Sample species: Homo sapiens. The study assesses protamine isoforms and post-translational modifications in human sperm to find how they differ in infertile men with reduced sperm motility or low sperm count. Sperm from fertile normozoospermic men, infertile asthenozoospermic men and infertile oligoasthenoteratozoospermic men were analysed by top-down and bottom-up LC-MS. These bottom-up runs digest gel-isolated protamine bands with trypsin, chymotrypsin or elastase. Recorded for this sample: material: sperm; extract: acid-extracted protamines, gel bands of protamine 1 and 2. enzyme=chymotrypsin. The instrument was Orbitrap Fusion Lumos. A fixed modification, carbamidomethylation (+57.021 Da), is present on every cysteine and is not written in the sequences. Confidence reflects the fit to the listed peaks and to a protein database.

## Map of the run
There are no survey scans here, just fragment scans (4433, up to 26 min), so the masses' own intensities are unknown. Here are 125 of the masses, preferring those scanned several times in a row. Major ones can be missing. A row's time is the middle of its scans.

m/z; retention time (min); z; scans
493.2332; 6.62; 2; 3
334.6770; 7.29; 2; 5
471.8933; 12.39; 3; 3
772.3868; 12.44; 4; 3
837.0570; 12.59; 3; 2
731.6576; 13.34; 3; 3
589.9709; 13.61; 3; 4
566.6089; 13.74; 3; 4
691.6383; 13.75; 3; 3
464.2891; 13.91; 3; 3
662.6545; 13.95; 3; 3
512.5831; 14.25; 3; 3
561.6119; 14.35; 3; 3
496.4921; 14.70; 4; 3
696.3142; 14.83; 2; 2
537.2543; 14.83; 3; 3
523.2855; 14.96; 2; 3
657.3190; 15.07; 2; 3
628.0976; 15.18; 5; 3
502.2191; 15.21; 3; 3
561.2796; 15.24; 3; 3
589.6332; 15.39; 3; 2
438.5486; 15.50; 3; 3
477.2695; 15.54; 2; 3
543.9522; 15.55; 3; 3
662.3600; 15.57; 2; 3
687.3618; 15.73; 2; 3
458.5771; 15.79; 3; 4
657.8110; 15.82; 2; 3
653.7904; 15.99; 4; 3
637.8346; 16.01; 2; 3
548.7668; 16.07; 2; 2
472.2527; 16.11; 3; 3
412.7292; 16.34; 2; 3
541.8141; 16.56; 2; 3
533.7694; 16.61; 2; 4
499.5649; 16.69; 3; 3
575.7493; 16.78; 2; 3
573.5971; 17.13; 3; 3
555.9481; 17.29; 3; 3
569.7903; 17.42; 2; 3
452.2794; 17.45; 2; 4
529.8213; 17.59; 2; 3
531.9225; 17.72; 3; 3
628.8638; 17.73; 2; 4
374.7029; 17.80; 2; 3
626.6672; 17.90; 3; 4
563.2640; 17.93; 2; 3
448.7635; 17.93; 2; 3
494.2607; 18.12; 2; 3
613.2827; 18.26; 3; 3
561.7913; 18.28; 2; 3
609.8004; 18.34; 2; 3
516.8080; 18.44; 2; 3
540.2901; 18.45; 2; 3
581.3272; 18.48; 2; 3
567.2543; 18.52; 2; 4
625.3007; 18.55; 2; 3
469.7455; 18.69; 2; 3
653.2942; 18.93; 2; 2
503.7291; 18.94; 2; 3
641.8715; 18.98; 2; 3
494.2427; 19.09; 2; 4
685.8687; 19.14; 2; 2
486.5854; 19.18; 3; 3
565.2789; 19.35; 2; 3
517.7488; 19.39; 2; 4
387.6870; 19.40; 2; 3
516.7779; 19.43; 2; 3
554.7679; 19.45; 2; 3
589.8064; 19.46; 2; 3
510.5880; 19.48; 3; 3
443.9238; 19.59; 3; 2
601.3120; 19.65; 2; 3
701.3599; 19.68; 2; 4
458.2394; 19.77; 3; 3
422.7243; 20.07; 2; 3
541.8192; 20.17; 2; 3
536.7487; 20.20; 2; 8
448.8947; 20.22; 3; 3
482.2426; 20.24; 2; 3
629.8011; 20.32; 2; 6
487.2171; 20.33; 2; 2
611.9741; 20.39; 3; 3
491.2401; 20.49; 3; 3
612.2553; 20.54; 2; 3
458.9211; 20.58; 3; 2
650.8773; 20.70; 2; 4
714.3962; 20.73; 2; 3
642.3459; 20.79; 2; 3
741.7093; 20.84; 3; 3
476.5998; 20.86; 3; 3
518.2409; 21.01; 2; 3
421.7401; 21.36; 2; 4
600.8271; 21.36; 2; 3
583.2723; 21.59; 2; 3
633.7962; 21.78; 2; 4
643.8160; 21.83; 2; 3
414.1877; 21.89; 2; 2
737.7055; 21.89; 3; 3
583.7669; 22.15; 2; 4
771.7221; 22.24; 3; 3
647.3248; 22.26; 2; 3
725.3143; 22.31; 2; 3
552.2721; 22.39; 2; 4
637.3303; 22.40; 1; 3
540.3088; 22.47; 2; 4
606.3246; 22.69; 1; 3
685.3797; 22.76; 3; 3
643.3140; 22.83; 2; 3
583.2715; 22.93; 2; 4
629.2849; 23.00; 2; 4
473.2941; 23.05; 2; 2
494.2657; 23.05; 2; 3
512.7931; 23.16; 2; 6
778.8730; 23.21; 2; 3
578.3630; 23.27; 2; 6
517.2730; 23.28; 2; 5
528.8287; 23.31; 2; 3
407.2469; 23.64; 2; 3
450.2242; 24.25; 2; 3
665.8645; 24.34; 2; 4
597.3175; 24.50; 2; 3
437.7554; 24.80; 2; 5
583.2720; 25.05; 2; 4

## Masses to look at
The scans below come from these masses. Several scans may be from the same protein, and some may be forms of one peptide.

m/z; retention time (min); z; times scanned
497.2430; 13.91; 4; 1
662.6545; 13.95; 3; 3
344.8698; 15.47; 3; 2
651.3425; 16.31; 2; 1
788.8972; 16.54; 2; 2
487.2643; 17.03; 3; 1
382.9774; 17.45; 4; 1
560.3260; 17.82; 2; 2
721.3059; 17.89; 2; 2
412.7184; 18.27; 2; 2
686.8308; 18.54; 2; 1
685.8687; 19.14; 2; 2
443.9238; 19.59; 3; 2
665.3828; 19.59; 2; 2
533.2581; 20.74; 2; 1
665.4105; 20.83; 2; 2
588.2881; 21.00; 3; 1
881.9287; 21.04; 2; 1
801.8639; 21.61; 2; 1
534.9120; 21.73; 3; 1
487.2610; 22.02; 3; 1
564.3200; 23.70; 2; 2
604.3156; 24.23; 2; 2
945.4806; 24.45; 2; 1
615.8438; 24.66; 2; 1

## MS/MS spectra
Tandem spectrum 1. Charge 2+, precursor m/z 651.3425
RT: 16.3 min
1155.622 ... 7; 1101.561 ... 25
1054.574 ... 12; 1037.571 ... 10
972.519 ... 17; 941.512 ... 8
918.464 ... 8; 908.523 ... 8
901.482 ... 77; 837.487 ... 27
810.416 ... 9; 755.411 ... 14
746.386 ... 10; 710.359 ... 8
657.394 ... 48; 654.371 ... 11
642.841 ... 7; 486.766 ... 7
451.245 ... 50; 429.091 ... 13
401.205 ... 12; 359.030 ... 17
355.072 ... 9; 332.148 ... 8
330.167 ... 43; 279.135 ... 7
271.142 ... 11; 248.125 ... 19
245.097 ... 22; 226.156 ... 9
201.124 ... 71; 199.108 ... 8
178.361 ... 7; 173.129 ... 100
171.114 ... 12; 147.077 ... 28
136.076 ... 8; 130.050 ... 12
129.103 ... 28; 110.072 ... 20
Sequence: TVEAPM(+15.99)PKLATQ, near certain
From: Heat shock protein beta-1 (HSPB1, P04792)
Peak identities: y(1) (147.077), y(2) (248.125), y(6) (657.394), y(8) (901.482), y(8) 2+ (451.245), y(9) (972.519), y(9) 2+ (486.766), y(10) (1101.561), b(2) (201.124), b(3) (330.167), b(4) (401.205), b(10) (1054.574), b(11) (1155.622), y(1)-NH3 (130.050), y(8)-CH4SO (837.487), y(9)-CH4SO (908.523), y(10)-CH4SO (1037.571), a(2) (173.129), int PK (226.156), int PM(+15.99) (245.097)

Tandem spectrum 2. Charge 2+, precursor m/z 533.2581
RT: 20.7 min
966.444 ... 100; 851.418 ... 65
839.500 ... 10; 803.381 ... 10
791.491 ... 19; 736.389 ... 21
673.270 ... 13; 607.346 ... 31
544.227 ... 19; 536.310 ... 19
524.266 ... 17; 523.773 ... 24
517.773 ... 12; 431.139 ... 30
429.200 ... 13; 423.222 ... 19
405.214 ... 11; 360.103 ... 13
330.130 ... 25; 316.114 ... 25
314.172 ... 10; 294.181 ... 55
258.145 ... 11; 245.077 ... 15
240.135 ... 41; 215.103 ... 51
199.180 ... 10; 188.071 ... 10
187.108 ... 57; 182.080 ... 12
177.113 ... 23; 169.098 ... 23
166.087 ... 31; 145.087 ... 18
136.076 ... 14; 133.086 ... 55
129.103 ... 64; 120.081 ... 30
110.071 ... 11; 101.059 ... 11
Sequence: VDDEALEKF, near certain
From: Beta-lactoglobulin (LGB, P02754, Bos taurus), a common contaminant
Peak identities: y(1) (166.087), y(2) (294.181), y(3) (423.222), y(4) (536.310), y(5) (607.346), y(6) (736.389), y(7) (851.418), y(8) (966.444), b(2) (215.103), b(3) (330.130), y(3)-H2O (405.214), a(2) (187.108), int EK-H2O (240.135), int DE (245.077), int EK (258.145), int EAL (314.172), int DEA (316.114), int DDE (360.103), int DEAL (429.200), int DDEA (431.139), imm F (120.081)

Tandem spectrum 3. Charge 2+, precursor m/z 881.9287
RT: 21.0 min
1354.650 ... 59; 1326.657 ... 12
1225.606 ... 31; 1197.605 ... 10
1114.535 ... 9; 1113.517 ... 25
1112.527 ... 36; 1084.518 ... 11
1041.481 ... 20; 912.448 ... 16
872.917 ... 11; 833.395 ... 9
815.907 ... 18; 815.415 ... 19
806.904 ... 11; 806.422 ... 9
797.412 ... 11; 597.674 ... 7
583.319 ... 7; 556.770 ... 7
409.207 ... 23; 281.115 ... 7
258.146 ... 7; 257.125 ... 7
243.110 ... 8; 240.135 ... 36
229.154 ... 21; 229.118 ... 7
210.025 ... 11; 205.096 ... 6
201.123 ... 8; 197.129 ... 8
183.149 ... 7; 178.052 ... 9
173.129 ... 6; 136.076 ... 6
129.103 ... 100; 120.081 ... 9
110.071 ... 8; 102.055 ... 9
Sequence: VRTPEVDDEALEKFD, near certain
From: Beta-lactoglobulin (LGB, P02754, Bos taurus), a common contaminant
Peak identities: y(2) (281.115), y(3) (409.207), b(5) (583.319), b(7) (797.412), b(8) (912.448), b(9) (1041.481), b(10) (1112.527), b(10) 2+ (556.770), b(11) (1225.606), b(12) (1354.650), b(14) 2+ (815.415), y(7)-H2O (833.395), b(14)-NH3 2+ (806.904), a(11) (1197.605), a(12) (1326.657), p-H2O 2+ (872.917), int EV-CO (201.123), int EV (229.118), int EK-H2O (240.135), int EK (258.146), imm E (102.055), imm F (120.081)

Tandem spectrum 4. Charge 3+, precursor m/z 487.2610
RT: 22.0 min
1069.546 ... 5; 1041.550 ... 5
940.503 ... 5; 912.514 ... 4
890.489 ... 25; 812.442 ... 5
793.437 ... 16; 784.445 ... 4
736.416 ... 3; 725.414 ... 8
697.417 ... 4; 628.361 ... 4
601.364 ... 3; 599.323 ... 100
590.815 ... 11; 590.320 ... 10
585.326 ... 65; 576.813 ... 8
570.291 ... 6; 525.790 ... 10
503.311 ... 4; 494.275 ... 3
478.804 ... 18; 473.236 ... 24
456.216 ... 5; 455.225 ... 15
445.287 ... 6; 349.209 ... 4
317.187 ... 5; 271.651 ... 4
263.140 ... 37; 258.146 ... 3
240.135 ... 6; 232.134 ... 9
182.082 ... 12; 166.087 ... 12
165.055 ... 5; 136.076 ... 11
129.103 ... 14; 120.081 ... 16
Sequence: KEQSPPGLRGFPF, near certain
From: Protein FAM209B (FAM209B, Q5JX69)
Peak identities: y(1) (166.087), y(2) (263.140), y(6) (736.416), y(7) (793.437), y(8) (890.489), y(9) 2+ (494.275), b(2) (258.146), b(4) (473.236), b(5) (570.291), b(10) 2+ (525.790), b(11) 2+ (599.323), b(2)-H2O (240.135), b(4)-H2O (455.225), b(11)-H2O 2+ (590.320), b(11)-NH3 2+ (590.815), int PGLRGF (628.361), imm F (120.081)

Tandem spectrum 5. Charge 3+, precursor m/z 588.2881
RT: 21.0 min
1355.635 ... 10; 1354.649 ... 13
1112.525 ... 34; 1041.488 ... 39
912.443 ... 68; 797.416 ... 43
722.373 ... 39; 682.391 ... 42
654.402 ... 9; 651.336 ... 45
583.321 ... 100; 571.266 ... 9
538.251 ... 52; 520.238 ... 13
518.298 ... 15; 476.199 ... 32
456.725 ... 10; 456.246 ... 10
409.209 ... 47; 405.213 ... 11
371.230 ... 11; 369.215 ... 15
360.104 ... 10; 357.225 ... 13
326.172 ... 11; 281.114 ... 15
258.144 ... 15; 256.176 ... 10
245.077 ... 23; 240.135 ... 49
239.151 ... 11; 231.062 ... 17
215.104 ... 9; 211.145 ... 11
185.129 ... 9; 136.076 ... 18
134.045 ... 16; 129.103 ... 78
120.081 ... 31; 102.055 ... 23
The same neutral mass as scan 3, in a different charge state and at about the same time. Shared peaks include scan 3's b(5), b(7), b(8), b(9), b(10), b(12), y(2) and y(3).
Sequence: VRTPEVDDEALEKFD, near certain
From: Beta-lactoglobulin (LGB, P02754, Bos taurus), a common contaminant
Peak identities: y(1) (134.045), y(2) (281.114), y(3) (409.209), y(4) (538.251), y(5) (651.336), y(5) 2+ (326.172), y(6) (722.373), b(2) (256.176), b(3) (357.225), b(5) (583.321), b(6) (682.391), b(7) (797.416), b(8) (912.443), b(8) 2+ (456.725), b(9) (1041.488), b(10) (1112.525), b(12) (1354.649), y(4)-H2O (520.238), b(2)-NH3 (239.151), int AL (185.129), int VD (215.104), int DD (231.062), int EK-H2O (240.135), int DE (245.077), int EK (258.144), int DDE (360.104), int LEK (371.230), int EKF (405.213), int LEKF (518.298), imm E (102.055), imm F (120.081)

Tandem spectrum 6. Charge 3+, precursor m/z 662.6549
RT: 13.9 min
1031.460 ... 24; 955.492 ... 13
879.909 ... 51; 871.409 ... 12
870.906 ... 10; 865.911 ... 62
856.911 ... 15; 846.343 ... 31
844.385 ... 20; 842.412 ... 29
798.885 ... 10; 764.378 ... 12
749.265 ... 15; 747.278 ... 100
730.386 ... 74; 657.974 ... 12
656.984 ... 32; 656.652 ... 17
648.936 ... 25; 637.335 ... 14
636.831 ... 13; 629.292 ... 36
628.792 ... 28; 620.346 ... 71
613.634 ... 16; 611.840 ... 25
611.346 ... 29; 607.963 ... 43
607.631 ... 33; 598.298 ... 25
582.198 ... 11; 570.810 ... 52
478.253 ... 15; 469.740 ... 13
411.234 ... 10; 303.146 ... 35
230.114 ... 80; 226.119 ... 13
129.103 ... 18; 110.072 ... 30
Sequence: not identified

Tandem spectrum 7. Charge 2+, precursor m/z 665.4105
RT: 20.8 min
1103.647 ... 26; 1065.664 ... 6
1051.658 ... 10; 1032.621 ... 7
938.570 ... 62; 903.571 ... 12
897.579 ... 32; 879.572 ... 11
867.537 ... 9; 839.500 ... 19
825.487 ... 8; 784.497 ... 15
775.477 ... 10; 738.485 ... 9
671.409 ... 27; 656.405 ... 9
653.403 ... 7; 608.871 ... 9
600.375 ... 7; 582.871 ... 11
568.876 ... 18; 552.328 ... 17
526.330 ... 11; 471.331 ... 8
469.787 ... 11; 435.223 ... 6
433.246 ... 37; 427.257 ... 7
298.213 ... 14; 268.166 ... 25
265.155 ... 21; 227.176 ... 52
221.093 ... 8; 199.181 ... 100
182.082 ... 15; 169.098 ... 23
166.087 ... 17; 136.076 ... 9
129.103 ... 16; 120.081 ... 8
Sequence: IIAEKTKIPAVF, near certain
From: Beta-lactoglobulin (LGB, P02754, Bos taurus), a common contaminant
Peak identities: y(1) (166.087), y(2) (265.155), y(4) (433.246), y(7) (775.477), y(8) (903.571), y(9) (1032.621), y(10) (1103.647), y(10) 2+ (552.328), y(11) 2+ (608.871), b(2) (227.176), b(3) (298.213), b(4) (427.257), b(6) (656.405), b(7) (784.497), b(8) (897.579), b(10) (1065.664), b(11) 2+ (582.871), b(8)-H2O (879.572), a(2) (199.181), int PA (169.098), int PAV (268.166), int KTKI (471.331), imm F (120.081)

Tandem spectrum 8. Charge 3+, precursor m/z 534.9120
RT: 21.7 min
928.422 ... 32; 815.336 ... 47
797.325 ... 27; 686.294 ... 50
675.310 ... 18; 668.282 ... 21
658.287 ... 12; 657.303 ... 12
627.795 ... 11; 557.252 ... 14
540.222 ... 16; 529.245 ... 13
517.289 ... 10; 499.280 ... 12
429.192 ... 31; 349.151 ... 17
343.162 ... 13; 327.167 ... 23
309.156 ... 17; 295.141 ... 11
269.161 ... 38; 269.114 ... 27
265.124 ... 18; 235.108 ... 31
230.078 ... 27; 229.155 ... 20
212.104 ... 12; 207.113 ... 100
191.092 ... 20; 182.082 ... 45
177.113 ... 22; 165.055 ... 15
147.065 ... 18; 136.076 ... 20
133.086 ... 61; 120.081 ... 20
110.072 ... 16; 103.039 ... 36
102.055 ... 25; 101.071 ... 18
Sequence: SFNPTQLEEQCHI, near certain
From: Beta-lactoglobulin (LGB, P02754, Bos taurus), a common contaminant
Peak identities: y(2) (269.161), y(3) (429.192), y(4) (557.252), y(5) (686.294), y(6) (815.336), y(7) (928.422), y(10) 2+ (627.795), b(2) (235.108), b(3) (349.151), b(6) (675.310), y(4)-NH3 (540.222), y(5)-H2O (668.282), y(6)-H2O (797.325), b(6)-H2O (657.303), b(6)-NH3 (658.287), a(2) (207.113), int NP (212.104), int PTQ-H2O (309.156), int PTQ (327.167), imm Q (101.071), imm E (102.055), imm H (110.072), imm F (120.081)

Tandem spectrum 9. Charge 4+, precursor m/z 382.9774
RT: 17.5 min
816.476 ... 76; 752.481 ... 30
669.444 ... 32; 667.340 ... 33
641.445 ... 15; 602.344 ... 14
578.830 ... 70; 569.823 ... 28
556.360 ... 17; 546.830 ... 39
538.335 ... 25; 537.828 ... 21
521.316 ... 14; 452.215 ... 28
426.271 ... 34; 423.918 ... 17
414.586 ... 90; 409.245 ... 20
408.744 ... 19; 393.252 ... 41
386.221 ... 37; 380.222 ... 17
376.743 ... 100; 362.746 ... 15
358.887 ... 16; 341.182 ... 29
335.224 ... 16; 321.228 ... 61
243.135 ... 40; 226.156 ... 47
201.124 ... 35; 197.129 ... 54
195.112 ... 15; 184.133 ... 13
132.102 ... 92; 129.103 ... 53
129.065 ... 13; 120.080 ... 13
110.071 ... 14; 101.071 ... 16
Sequence: AKRVTIM(+15.99)PKDIQL, near certain
From: Histone H3.3 (H3-3A, P84243) (or a close relative)
Peak identities: y(1) (132.102), b(5) (556.360), b(6) (669.444), b(6) 2+ (335.224), b(7) (816.476), b(7) 2+ (408.744), b(9) 2+ (521.316), b(10) 2+ (578.830), b(10) 3+ (386.221), b(11) 3+ (423.918), y(2)-NH3 (243.135), b(7)-CH4SO (752.481), b(10)-H2O 2+ (569.823), a(6) (641.445), int PKD (341.182), imm Q (101.071), b(7) 2+ 13C (409.245)

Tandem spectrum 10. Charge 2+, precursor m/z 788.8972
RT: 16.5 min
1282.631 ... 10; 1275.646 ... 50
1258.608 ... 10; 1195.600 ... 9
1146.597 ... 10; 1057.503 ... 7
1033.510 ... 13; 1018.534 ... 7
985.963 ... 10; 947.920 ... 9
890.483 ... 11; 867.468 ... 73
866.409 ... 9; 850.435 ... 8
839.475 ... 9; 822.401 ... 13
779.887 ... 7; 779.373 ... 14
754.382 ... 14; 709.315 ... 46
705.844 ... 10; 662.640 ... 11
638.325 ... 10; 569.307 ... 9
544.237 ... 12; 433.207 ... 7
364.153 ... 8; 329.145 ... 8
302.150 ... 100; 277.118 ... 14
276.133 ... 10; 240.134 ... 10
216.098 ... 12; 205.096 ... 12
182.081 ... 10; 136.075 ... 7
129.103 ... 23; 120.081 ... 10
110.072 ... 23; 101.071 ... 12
Sequence: KNPTHLAQQQEPW, very likely
From: Cilia- and flagella-associated protein 276 (CFAP276, Q5T5A4)
Peak identities: y(1) (205.096), y(2) (302.150), b(8) (890.483), b(9) (1018.534), b(10) (1146.597), b(11) (1275.646), b(11) 2+ (638.325), b(11)-NH3 (1258.608), p-H2O 2+ (779.887), imm Q (101.071), imm H (110.072)

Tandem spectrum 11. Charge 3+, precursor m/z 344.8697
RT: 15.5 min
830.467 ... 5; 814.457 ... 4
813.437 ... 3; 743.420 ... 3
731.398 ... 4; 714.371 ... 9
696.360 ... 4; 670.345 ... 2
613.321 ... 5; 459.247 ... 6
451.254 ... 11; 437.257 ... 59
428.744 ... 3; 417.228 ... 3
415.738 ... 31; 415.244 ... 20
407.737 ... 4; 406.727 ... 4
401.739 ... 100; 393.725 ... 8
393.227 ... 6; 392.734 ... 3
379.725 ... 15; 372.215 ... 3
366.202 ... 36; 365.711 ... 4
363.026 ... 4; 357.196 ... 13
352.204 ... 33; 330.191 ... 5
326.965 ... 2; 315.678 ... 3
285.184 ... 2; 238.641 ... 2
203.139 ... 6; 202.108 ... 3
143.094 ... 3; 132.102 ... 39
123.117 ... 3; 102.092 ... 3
Sequence: RYRPGTVAL, near certain
From: Histone H3.3 (H3-3A, P84243) (or a close relative)
Peak identities: y(1) (132.102), y(2) (203.139), b(3) 2+ (238.641), b(5) 2+ (315.678), b(6) (731.398), b(6) 2+ (366.202), b(7) (830.467), b(7) 2+ (415.738), b(8) 2+ (451.254), b(3)-NH3 (459.247), b(5)-NH3 (613.321), b(6)-NH3 (714.371), b(6)-H2O 2+ (357.196), b(7)-NH3 (813.437), b(7)-H2O 2+ (406.727), int YRP (417.228)

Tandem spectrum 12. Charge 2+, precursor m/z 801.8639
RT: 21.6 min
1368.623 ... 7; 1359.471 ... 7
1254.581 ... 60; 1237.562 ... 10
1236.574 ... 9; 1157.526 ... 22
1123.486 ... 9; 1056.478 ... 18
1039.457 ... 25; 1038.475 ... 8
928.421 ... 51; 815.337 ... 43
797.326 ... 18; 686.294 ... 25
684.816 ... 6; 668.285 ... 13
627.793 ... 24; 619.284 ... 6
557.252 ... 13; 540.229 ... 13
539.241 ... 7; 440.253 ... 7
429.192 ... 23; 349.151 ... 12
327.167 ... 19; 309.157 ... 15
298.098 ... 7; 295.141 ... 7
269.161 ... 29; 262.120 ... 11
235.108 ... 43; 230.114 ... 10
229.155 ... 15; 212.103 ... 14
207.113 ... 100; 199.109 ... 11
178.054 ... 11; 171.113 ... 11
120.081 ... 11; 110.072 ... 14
The same neutral mass as scan 8, in a different charge state and at about the same time. The peaks in common include that scan's b(3), y(2), y(3), y(4), y(5), y(6), y(7) and y(10) 2+.
Sequence: SFNPTQLEEQCHI, near certain
From: Beta-lactoglobulin (LGB, P02754, Bos taurus), a common contaminant
Peak identities: y(2) (269.161), y(3) (429.192), y(4) (557.252), y(5) (686.294), y(6) (815.337), y(7) (928.421), y(8) (1056.478), y(9) (1157.526), y(10) (1254.581), y(10) 2+ (627.793), y(11) (1368.623), y(11) 2+ (684.816), b(2) (235.108), b(3) (349.151), y(4)-H2O (539.241), y(4)-NH3 (540.229), y(5)-H2O (668.285), y(6)-H2O (797.326), y(8)-H2O (1038.475), y(8)-NH3 (1039.457), y(10)-H2O (1236.574), y(10)-NH3 (1237.562), y(10)-NH3 2+ (619.284), a(2) (207.113), int PT-CO (171.113), int PT (199.109), int NP (212.103), int TQ (230.114), int FN (262.120), int CH (298.098), int PTQ-H2O (309.157), int PTQ (327.167), int PTQL (440.253), imm H (110.072), imm F (120.081)

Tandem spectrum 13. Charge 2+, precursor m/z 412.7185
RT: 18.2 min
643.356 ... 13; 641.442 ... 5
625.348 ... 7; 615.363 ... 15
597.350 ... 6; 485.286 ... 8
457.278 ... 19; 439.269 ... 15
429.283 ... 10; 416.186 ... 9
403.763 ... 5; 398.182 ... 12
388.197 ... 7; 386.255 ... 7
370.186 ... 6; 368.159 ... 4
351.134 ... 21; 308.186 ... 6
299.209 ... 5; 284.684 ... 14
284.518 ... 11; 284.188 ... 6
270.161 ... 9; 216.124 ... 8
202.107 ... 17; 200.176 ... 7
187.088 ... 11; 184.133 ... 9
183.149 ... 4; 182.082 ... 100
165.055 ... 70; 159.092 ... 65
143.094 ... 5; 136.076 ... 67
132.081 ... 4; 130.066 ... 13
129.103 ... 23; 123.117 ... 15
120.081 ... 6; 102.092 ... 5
Sequence: KVAGTWY, very likely
From: Beta-lactoglobulin (LGB, P02754, Bos taurus), a common contaminant
Peak identities: y(1) (182.082), y(2) (368.159), b(3) (299.209), b(5) (457.278), b(6) (643.356), b(5)-H2O (439.269), b(6)-H2O (625.348), a(2) (200.176), a(5) (429.283), a(6) (615.363), imm Y (136.076), imm W (159.092)

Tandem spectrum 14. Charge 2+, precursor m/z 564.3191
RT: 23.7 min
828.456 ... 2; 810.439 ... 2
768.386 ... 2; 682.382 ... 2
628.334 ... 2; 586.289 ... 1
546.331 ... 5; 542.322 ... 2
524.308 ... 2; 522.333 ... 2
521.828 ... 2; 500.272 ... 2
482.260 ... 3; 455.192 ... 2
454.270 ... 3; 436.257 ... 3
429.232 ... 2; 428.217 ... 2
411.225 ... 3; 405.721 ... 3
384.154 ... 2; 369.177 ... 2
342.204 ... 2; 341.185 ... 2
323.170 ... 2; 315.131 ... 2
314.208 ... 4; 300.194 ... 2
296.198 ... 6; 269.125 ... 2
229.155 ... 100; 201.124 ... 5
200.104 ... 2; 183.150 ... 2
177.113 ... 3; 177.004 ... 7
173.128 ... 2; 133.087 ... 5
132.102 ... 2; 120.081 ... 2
Sequence: ISLLDAQSAPL, near certain
From: Beta-lactoglobulin (LGB, P02754, Bos taurus), a common contaminant
Peak identities: y(1) (132.102), y(2) (229.155), y(3) (300.194), b(2) (201.124), b(3) (314.208), b(5) (542.322), b(8) (828.456), b(3)-H2O (296.198), b(5)-H2O (524.308), b(8)-H2O (810.439), a(2) (173.128), int AQ (200.104), int DAQ (315.131), int LLD (342.204), int LDAQ (428.217)

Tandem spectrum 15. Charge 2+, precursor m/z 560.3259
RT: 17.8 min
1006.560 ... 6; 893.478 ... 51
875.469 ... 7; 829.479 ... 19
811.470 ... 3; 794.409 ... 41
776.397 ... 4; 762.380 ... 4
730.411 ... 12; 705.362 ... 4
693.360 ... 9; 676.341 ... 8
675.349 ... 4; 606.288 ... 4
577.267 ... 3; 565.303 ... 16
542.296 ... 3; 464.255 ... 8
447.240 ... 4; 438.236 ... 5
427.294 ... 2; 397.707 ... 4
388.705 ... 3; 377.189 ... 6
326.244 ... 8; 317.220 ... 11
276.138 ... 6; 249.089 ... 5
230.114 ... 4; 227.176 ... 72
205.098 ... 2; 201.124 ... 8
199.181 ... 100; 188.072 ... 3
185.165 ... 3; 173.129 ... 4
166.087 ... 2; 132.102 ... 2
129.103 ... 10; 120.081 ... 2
Sequence: LIVTQTM(+15.99)KGL, near certain
From: Beta-lactoglobulin (LGB, P02754, Bos taurus), a common contaminant
Peak identities: y(1) (132.102), y(3) (317.220), y(4) (464.255), y(5) (565.303), y(6) (693.360), y(7) (794.409), y(7) 2+ (397.707), y(8) (893.478), y(8) 2+ (447.240), y(9) (1006.560), b(2) (227.176), b(3) (326.244), b(4) (427.294), y(6)-H2O (675.349), y(6)-NH3 (676.341), y(7)-CH4SO (730.411), y(7)-H2O (776.397), y(7)-H2O 2+ (388.705), y(8)-CH4SO (829.479), y(8)-H2O (875.469), y(8)-H2O 2+ (438.236), a(2) (199.181), int VT-CO (173.129), int VT (201.124), int TQ (230.114), int TM(+15.99) (249.089), int M(+15.99)K (276.138), int TM(+15.99)K (377.189)

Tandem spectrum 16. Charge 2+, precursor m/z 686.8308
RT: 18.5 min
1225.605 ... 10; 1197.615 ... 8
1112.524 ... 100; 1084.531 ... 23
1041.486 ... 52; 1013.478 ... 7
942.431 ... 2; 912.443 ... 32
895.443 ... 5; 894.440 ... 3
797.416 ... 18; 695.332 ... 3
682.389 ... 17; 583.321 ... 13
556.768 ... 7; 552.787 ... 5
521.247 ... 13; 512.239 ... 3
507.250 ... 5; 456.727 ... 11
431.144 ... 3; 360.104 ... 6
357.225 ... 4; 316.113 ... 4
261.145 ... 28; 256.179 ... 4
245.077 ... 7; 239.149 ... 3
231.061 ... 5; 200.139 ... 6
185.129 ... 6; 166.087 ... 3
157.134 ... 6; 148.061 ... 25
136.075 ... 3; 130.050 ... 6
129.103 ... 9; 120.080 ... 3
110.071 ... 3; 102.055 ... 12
Against scan 5, this peptide measures about 390.20 Da lighter. The peaks in common include that scan's b(3), b(5), b(6), b(7), b(8), b(8) 2+, b(9) and b(10). Shifted by that mass: scan 5's y(4) to 148.061 (y(1) here), y(5) to 261.145 (y(2) here).
Sequence: VRTPEVDDEALE, near certain
From: Beta-lactoglobulin (LGB, P02754, Bos taurus), a common contaminant
Peak identities: y(1) (148.061), y(2) (261.145), b(2) (256.179), b(3) (357.225), b(5) (583.321), b(6) (682.389), b(7) (797.416), b(8) (912.443), b(8) 2+ (456.727), b(9) (1041.486), b(9) 2+ (521.247), b(10) (1112.524), b(10) 2+ (556.768), b(11) (1225.605), y(1)-H2O (130.050), b(2)-NH3 (239.149), b(8)-H2O (894.440), b(9)-H2O 2+ (512.239), a(10) (1084.531), a(11) (1197.615), int AL-CO (157.134), int AL (185.129), int DD (231.061), int DE (245.077), int DEA (316.113), int DDE (360.104), int DDEA (431.144), imm E (102.055)

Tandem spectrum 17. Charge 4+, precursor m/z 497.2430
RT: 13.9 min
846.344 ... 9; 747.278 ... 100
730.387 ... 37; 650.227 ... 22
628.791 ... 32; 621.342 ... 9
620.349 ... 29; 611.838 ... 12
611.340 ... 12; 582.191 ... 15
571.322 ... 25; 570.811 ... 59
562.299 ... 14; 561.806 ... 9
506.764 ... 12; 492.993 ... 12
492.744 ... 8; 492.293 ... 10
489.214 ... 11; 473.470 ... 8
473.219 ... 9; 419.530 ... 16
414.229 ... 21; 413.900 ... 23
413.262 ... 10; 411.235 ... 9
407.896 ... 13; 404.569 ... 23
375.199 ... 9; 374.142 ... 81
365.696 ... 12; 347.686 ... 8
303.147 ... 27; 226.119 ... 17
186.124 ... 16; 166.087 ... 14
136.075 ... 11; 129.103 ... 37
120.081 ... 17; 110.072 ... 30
Sequence: no peptide assigned

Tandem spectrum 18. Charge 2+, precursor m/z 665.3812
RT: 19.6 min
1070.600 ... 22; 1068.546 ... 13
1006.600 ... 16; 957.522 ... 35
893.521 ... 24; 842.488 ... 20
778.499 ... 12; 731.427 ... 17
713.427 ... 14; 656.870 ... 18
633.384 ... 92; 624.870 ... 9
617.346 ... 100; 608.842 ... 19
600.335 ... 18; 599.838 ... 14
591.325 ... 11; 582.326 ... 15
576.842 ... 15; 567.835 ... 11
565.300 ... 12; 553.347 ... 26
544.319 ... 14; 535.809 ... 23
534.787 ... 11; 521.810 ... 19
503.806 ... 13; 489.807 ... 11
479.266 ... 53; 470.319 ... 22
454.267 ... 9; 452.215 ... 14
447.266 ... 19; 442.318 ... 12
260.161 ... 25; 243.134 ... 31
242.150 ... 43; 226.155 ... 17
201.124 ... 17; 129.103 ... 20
Sequence: RVTIM(+15.99)PKDIQL, near certain
From: Histone H3.3 (H3-3A, P84243) (or a close relative)
Peak identities: y(2) (260.161), y(6) (713.427), b(5) (617.346), b(7) (842.488), b(8) (957.522), b(8) 2+ (479.266), b(9) (1070.600), b(9) 2+ (535.809), b(10) 2+ (599.838), y(2)-H2O (242.150), y(2)-NH3 (243.134), b(5)-CH4SO (553.347), b(7)-CH4SO (778.499), b(8)-CH4SO (893.521), b(10)-NH3 2+ (591.325), p-CH4SO 2+ (633.384), p-NH3 2+ (656.870), int VT (201.124), int PK (226.155), int PKDI (454.267), int PKDIQ (582.326), b(10) 2+ 13C (600.335)

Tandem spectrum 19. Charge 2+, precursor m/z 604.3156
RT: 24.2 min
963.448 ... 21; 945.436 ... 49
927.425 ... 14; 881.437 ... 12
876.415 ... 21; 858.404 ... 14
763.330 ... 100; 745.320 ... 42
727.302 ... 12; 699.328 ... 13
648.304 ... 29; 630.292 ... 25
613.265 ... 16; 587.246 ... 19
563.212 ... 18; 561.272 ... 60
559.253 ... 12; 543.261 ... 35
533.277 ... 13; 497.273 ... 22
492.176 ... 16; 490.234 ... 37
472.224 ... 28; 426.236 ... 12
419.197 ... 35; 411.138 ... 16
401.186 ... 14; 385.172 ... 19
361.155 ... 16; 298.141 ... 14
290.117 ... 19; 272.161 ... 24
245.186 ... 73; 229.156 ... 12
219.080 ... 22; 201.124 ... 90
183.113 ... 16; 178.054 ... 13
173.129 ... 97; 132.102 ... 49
Sequence: SLAM(+15.99)AASDISLL, near certain
From: Beta-lactoglobulin (LGB, P02754, Bos taurus), a common contaminant
Peak identities: y(1) (132.102), y(2) (245.186), b(2) (201.124), b(3) (272.161), b(4) (419.197), b(5) (490.234), b(6) (561.272), b(7) (648.304), b(8) (763.330), b(9) (876.415), b(10) (963.448), b(2)-H2O (183.113), b(4)-H2O (401.186), b(5)-CH4SO (426.236), b(5)-H2O (472.224), b(6)-CH4SO (497.273), b(6)-H2O (543.261), b(7)-H2O (630.292), b(8)-CH4SO (699.328), b(8)-H2O (745.320), b(9)-H2O (858.404), b(10)-H2O (945.436), a(2) (173.129), a(6) (533.277), int AM(+15.99) (219.080), int AM(+15.99)A (290.117), int AM(+15.99)AA (361.155)

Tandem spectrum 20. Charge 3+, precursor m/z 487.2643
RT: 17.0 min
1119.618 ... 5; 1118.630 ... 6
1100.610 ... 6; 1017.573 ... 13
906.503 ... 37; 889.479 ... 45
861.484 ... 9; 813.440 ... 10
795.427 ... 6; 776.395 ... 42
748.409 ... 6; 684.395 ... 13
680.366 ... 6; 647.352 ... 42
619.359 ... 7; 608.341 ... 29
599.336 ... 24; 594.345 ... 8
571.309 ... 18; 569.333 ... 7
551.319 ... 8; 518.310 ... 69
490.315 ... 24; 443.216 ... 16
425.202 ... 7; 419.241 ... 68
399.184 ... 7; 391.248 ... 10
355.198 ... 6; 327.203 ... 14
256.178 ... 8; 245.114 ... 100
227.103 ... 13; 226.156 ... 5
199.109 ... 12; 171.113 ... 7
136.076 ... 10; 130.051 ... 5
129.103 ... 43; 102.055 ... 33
Sequence: RVYVEELKPTPE, near certain
From: Beta-lactoglobulin (LGB, P02754, Bos taurus), a common contaminant
Peak identities: y(2) (245.114), y(4) (443.216), y(5) (571.309), y(6) (684.395), y(7) (813.440), b(2) (256.178), b(3) (419.241), b(4) (518.310), b(5) (647.352), b(6) (776.395), b(7) (889.479), b(8) (1017.573), b(10) 2+ (608.341), y(1)-H2O (130.051), y(2)-H2O (227.103), y(4)-H2O (425.202), y(7)-H2O (795.427), b(10)-H2O 2+ (599.336), a(3) (391.248), a(4) (490.315), a(5) (619.359), a(7) (861.484), int PT-CO (171.113), int PT (199.109), int KP (226.156), int KPT (327.203), imm E (102.055), imm Y (136.076)

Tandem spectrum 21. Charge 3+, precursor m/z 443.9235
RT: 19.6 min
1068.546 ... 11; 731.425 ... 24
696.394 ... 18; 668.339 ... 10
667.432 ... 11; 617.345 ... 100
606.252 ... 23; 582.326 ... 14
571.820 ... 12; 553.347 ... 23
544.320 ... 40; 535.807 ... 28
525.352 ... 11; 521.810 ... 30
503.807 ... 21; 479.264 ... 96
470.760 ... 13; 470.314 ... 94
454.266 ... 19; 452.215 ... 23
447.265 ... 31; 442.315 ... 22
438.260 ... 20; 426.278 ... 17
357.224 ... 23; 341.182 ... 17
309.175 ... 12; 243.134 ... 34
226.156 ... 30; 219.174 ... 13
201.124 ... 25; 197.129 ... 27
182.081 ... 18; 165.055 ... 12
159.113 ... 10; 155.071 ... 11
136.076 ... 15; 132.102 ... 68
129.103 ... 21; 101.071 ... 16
The same neutral mass as scan 18, at another charge and at about the same time. Shared peaks include scan 18's b(5), b(8) 2+ and b(9) 2+.
Sequence: RVTIM(+15.99)PKDIQL, near certain
From: Histone H3.3 (H3-3A, P84243) (or a close relative)
Peak identities: y(1) (132.102), b(3) (357.224), b(4) (470.314), b(5) (617.345), b(5) 2+ (309.175), b(8) 2+ (479.264), b(9) 2+ (535.807), y(2)-NH3 (243.134), b(5)-CH4SO (553.347), b(6)-H2O (696.394), a(4) (442.315), int VT (201.124), int PK (226.156), int PKD (341.182), int PKDI (454.266), int PKDIQ (582.326), imm Q (101.071)

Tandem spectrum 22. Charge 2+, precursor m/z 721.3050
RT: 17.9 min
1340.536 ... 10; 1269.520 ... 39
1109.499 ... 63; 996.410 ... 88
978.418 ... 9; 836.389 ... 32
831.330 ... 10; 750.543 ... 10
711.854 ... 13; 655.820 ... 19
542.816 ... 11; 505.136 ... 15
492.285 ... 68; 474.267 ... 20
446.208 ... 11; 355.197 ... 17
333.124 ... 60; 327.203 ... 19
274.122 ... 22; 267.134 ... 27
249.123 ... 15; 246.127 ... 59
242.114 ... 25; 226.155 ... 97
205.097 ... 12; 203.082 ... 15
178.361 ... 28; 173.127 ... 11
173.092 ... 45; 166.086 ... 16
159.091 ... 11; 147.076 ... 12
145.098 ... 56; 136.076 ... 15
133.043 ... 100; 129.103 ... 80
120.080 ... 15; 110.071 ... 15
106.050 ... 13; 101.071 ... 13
Sequence: TACLCDDNPKTF, near certain
From: Prolactin-inducible protein (PIP, P12273)
Peak identities: y(1) (166.086), y(2) (267.134), y(4) (492.285), y(7) (836.389), y(8) (996.410), y(9) (1109.499), y(10) (1269.520), b(2) (173.092), b(3) (333.124), b(4) (446.208), y(2)-H2O (249.123), y(4)-H2O (474.267), y(8)-H2O (978.418), a(2) (145.098), int PK (226.155), int CL-CO (246.127), int CL (274.122), int PKT (327.203), int CDDN (505.136), imm F (120.080), imm C(cam) (133.043)

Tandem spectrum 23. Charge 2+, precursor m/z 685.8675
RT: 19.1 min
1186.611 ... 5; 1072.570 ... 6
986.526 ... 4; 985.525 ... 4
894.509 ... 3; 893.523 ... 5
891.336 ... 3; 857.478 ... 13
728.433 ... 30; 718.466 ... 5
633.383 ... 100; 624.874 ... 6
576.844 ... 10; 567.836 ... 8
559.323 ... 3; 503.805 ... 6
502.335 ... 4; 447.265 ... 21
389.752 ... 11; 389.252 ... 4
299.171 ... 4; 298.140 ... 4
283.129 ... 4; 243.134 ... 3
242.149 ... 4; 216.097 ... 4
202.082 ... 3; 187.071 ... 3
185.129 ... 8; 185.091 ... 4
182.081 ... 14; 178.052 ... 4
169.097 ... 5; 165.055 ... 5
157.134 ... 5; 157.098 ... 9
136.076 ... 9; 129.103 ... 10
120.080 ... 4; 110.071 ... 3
Sequence: IANSQEPEIRLT, near certain
From: Protein MENT (MENT, Q9BUN1)
Peak identities: y(3) (389.252), y(4) (502.335), y(6) (728.433), y(7) (857.478), y(8) (985.525), y(9) (1072.570), y(10) (1186.611), b(2) (185.129), b(3) (299.171), a(2) (157.134), y(8) 13C (986.526)

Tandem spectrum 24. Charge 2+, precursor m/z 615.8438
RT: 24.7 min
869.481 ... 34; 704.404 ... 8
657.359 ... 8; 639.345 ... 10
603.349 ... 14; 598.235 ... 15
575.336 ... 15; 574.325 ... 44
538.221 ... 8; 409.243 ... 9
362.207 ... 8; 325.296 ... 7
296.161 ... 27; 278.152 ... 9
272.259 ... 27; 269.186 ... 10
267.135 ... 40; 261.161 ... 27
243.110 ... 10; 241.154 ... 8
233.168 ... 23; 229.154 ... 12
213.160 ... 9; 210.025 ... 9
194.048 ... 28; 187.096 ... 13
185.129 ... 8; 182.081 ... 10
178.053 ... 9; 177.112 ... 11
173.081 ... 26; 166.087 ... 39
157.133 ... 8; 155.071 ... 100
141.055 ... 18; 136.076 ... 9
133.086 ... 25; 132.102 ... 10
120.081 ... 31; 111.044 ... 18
Sequence: FLTPPTPPITF, near certain
From: Cilia- and flagella-associated protein 276 (CFAP276, Q5T5A4)
Peak identities: y(1) (166.087), y(2) (267.135), y(5) (574.325), y(8) (869.481), b(2) (261.161), b(3) (362.207), b(6) (657.359), b(6)-H2O (639.345), a(2) (233.168), int TPP-H2O (278.152), int TPP (296.161), int LTPP (409.243), int PPTPPI (603.349), imm F (120.081)

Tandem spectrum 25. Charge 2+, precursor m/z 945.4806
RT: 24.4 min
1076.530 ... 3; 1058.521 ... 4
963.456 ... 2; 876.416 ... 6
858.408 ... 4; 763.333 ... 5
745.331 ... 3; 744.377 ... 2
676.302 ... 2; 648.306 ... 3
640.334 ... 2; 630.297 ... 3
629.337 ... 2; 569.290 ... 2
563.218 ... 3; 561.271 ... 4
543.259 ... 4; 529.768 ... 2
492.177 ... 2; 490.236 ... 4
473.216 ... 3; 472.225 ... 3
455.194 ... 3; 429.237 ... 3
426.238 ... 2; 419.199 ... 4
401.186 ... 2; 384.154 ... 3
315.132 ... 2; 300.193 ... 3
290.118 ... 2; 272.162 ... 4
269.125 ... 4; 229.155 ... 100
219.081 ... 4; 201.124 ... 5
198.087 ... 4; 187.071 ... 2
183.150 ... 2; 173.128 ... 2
Compared with scan 19, this peptide measures about 682.33 Da heavier. The peaks in common include scan 19's b(3), b(4), b(5), b(6), b(7), b(8), b(9) and b(10).
Sequence: SLAM(+15.99)AASDISLLDAQSAPL, near certain
From: Beta-lactoglobulin (LGB, P02754, Bos taurus), a common contaminant
Peak identities: y(2) (229.155), y(3) (300.193), b(2) (201.124), b(3) (272.162), b(4) (419.199), b(5) (490.236), b(6) (561.271), b(7) (648.306), b(8) (763.333), b(9) (876.416), b(10) (963.456), b(11) (1076.530), y(6)-NH3 (569.290), b(4)-H2O (401.186), b(5)-CH4SO (426.238), b(5)-H2O (472.225), b(6)-H2O (543.259), b(7)-H2O (630.297), b(9)-H2O (858.408), b(11)-H2O (1058.521), a(2) (173.128), int DA (187.071), int AM(+15.99) (219.081), int AM(+15.99)A (290.118), int DAQ (315.132), int DISL (429.237)

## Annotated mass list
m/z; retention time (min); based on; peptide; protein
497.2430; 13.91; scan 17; unknown; -
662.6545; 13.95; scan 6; unknown; -
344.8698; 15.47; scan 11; RYRPGTVAL; H3-3A (or a close relative)
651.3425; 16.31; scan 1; TVEAPM(+15.99)PKLATQ; HSPB1
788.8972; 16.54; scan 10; KNPTHLAQQQEPW; CFAP276
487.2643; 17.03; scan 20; RVYVEELKPTPE; LGB of Bos taurus, a contaminant
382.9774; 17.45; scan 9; AKRVTIM(+15.99)PKDIQL; H3-3A (or a close relative)
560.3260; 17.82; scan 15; LIVTQTM(+15.99)KGL; LGB of Bos taurus, a contaminant
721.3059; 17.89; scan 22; TACLCDDNPKTF; PIP
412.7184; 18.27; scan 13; KVAGTWY; LGB of Bos taurus, a contaminant
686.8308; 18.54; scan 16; VRTPEVDDEALE; LGB of Bos taurus, a contaminant
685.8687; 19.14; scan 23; IANSQEPEIRLT; MENT
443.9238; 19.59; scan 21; RVTIM(+15.99)PKDIQL; H3-3A (or a close relative)
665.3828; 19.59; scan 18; RVTIM(+15.99)PKDIQL; H3-3A (or a close relative)
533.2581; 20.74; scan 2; VDDEALEKF; LGB of Bos taurus, a contaminant
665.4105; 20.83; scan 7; IIAEKTKIPAVF; LGB of Bos taurus, a contaminant
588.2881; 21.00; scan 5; VRTPEVDDEALEKFD; LGB of Bos taurus, a contaminant
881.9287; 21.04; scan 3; VRTPEVDDEALEKFD; LGB of Bos taurus, a contaminant
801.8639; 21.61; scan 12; SFNPTQLEEQCHI; LGB of Bos taurus, a contaminant
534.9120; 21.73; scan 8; SFNPTQLEEQCHI; LGB of Bos taurus, a contaminant
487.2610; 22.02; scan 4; KEQSPPGLRGFPF; FAM209B
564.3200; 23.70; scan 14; ISLLDAQSAPL; LGB of Bos taurus, a contaminant
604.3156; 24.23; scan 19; SLAM(+15.99)AASDISLL; LGB of Bos taurus, a contaminant
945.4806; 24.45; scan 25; SLAM(+15.99)AASDISLLDAQSAPL; LGB of Bos taurus, a contaminant
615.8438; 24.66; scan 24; FLTPPTPPITF; CFAP276

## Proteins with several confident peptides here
- Scans 2, 3, 5, 7, 8, 12, 13, 14, 15, 16, 19, 20 and 25: 11 peptides of Beta-lactoglobulin (LGB, P02754, Bos taurus), a common contaminant. These scans cover residues 17-26, 30-67, 87-98, 139-153 and 166-178 of its 178 residues.
- Scans 9, 11, 18 and 21: 3 peptides of Histone H3.3 (H3-3A, P84243). These scans cover residues 41-49 and 115-127 of its 136 residues. Each could also come from a close relative.
- Scans 10 and 24: 2 peptides of Cilia- and flagella-associated protein 276 (CFAP276, Q5T5A4). These scans cover residues 32-44 and 114-124 of its 169 residues.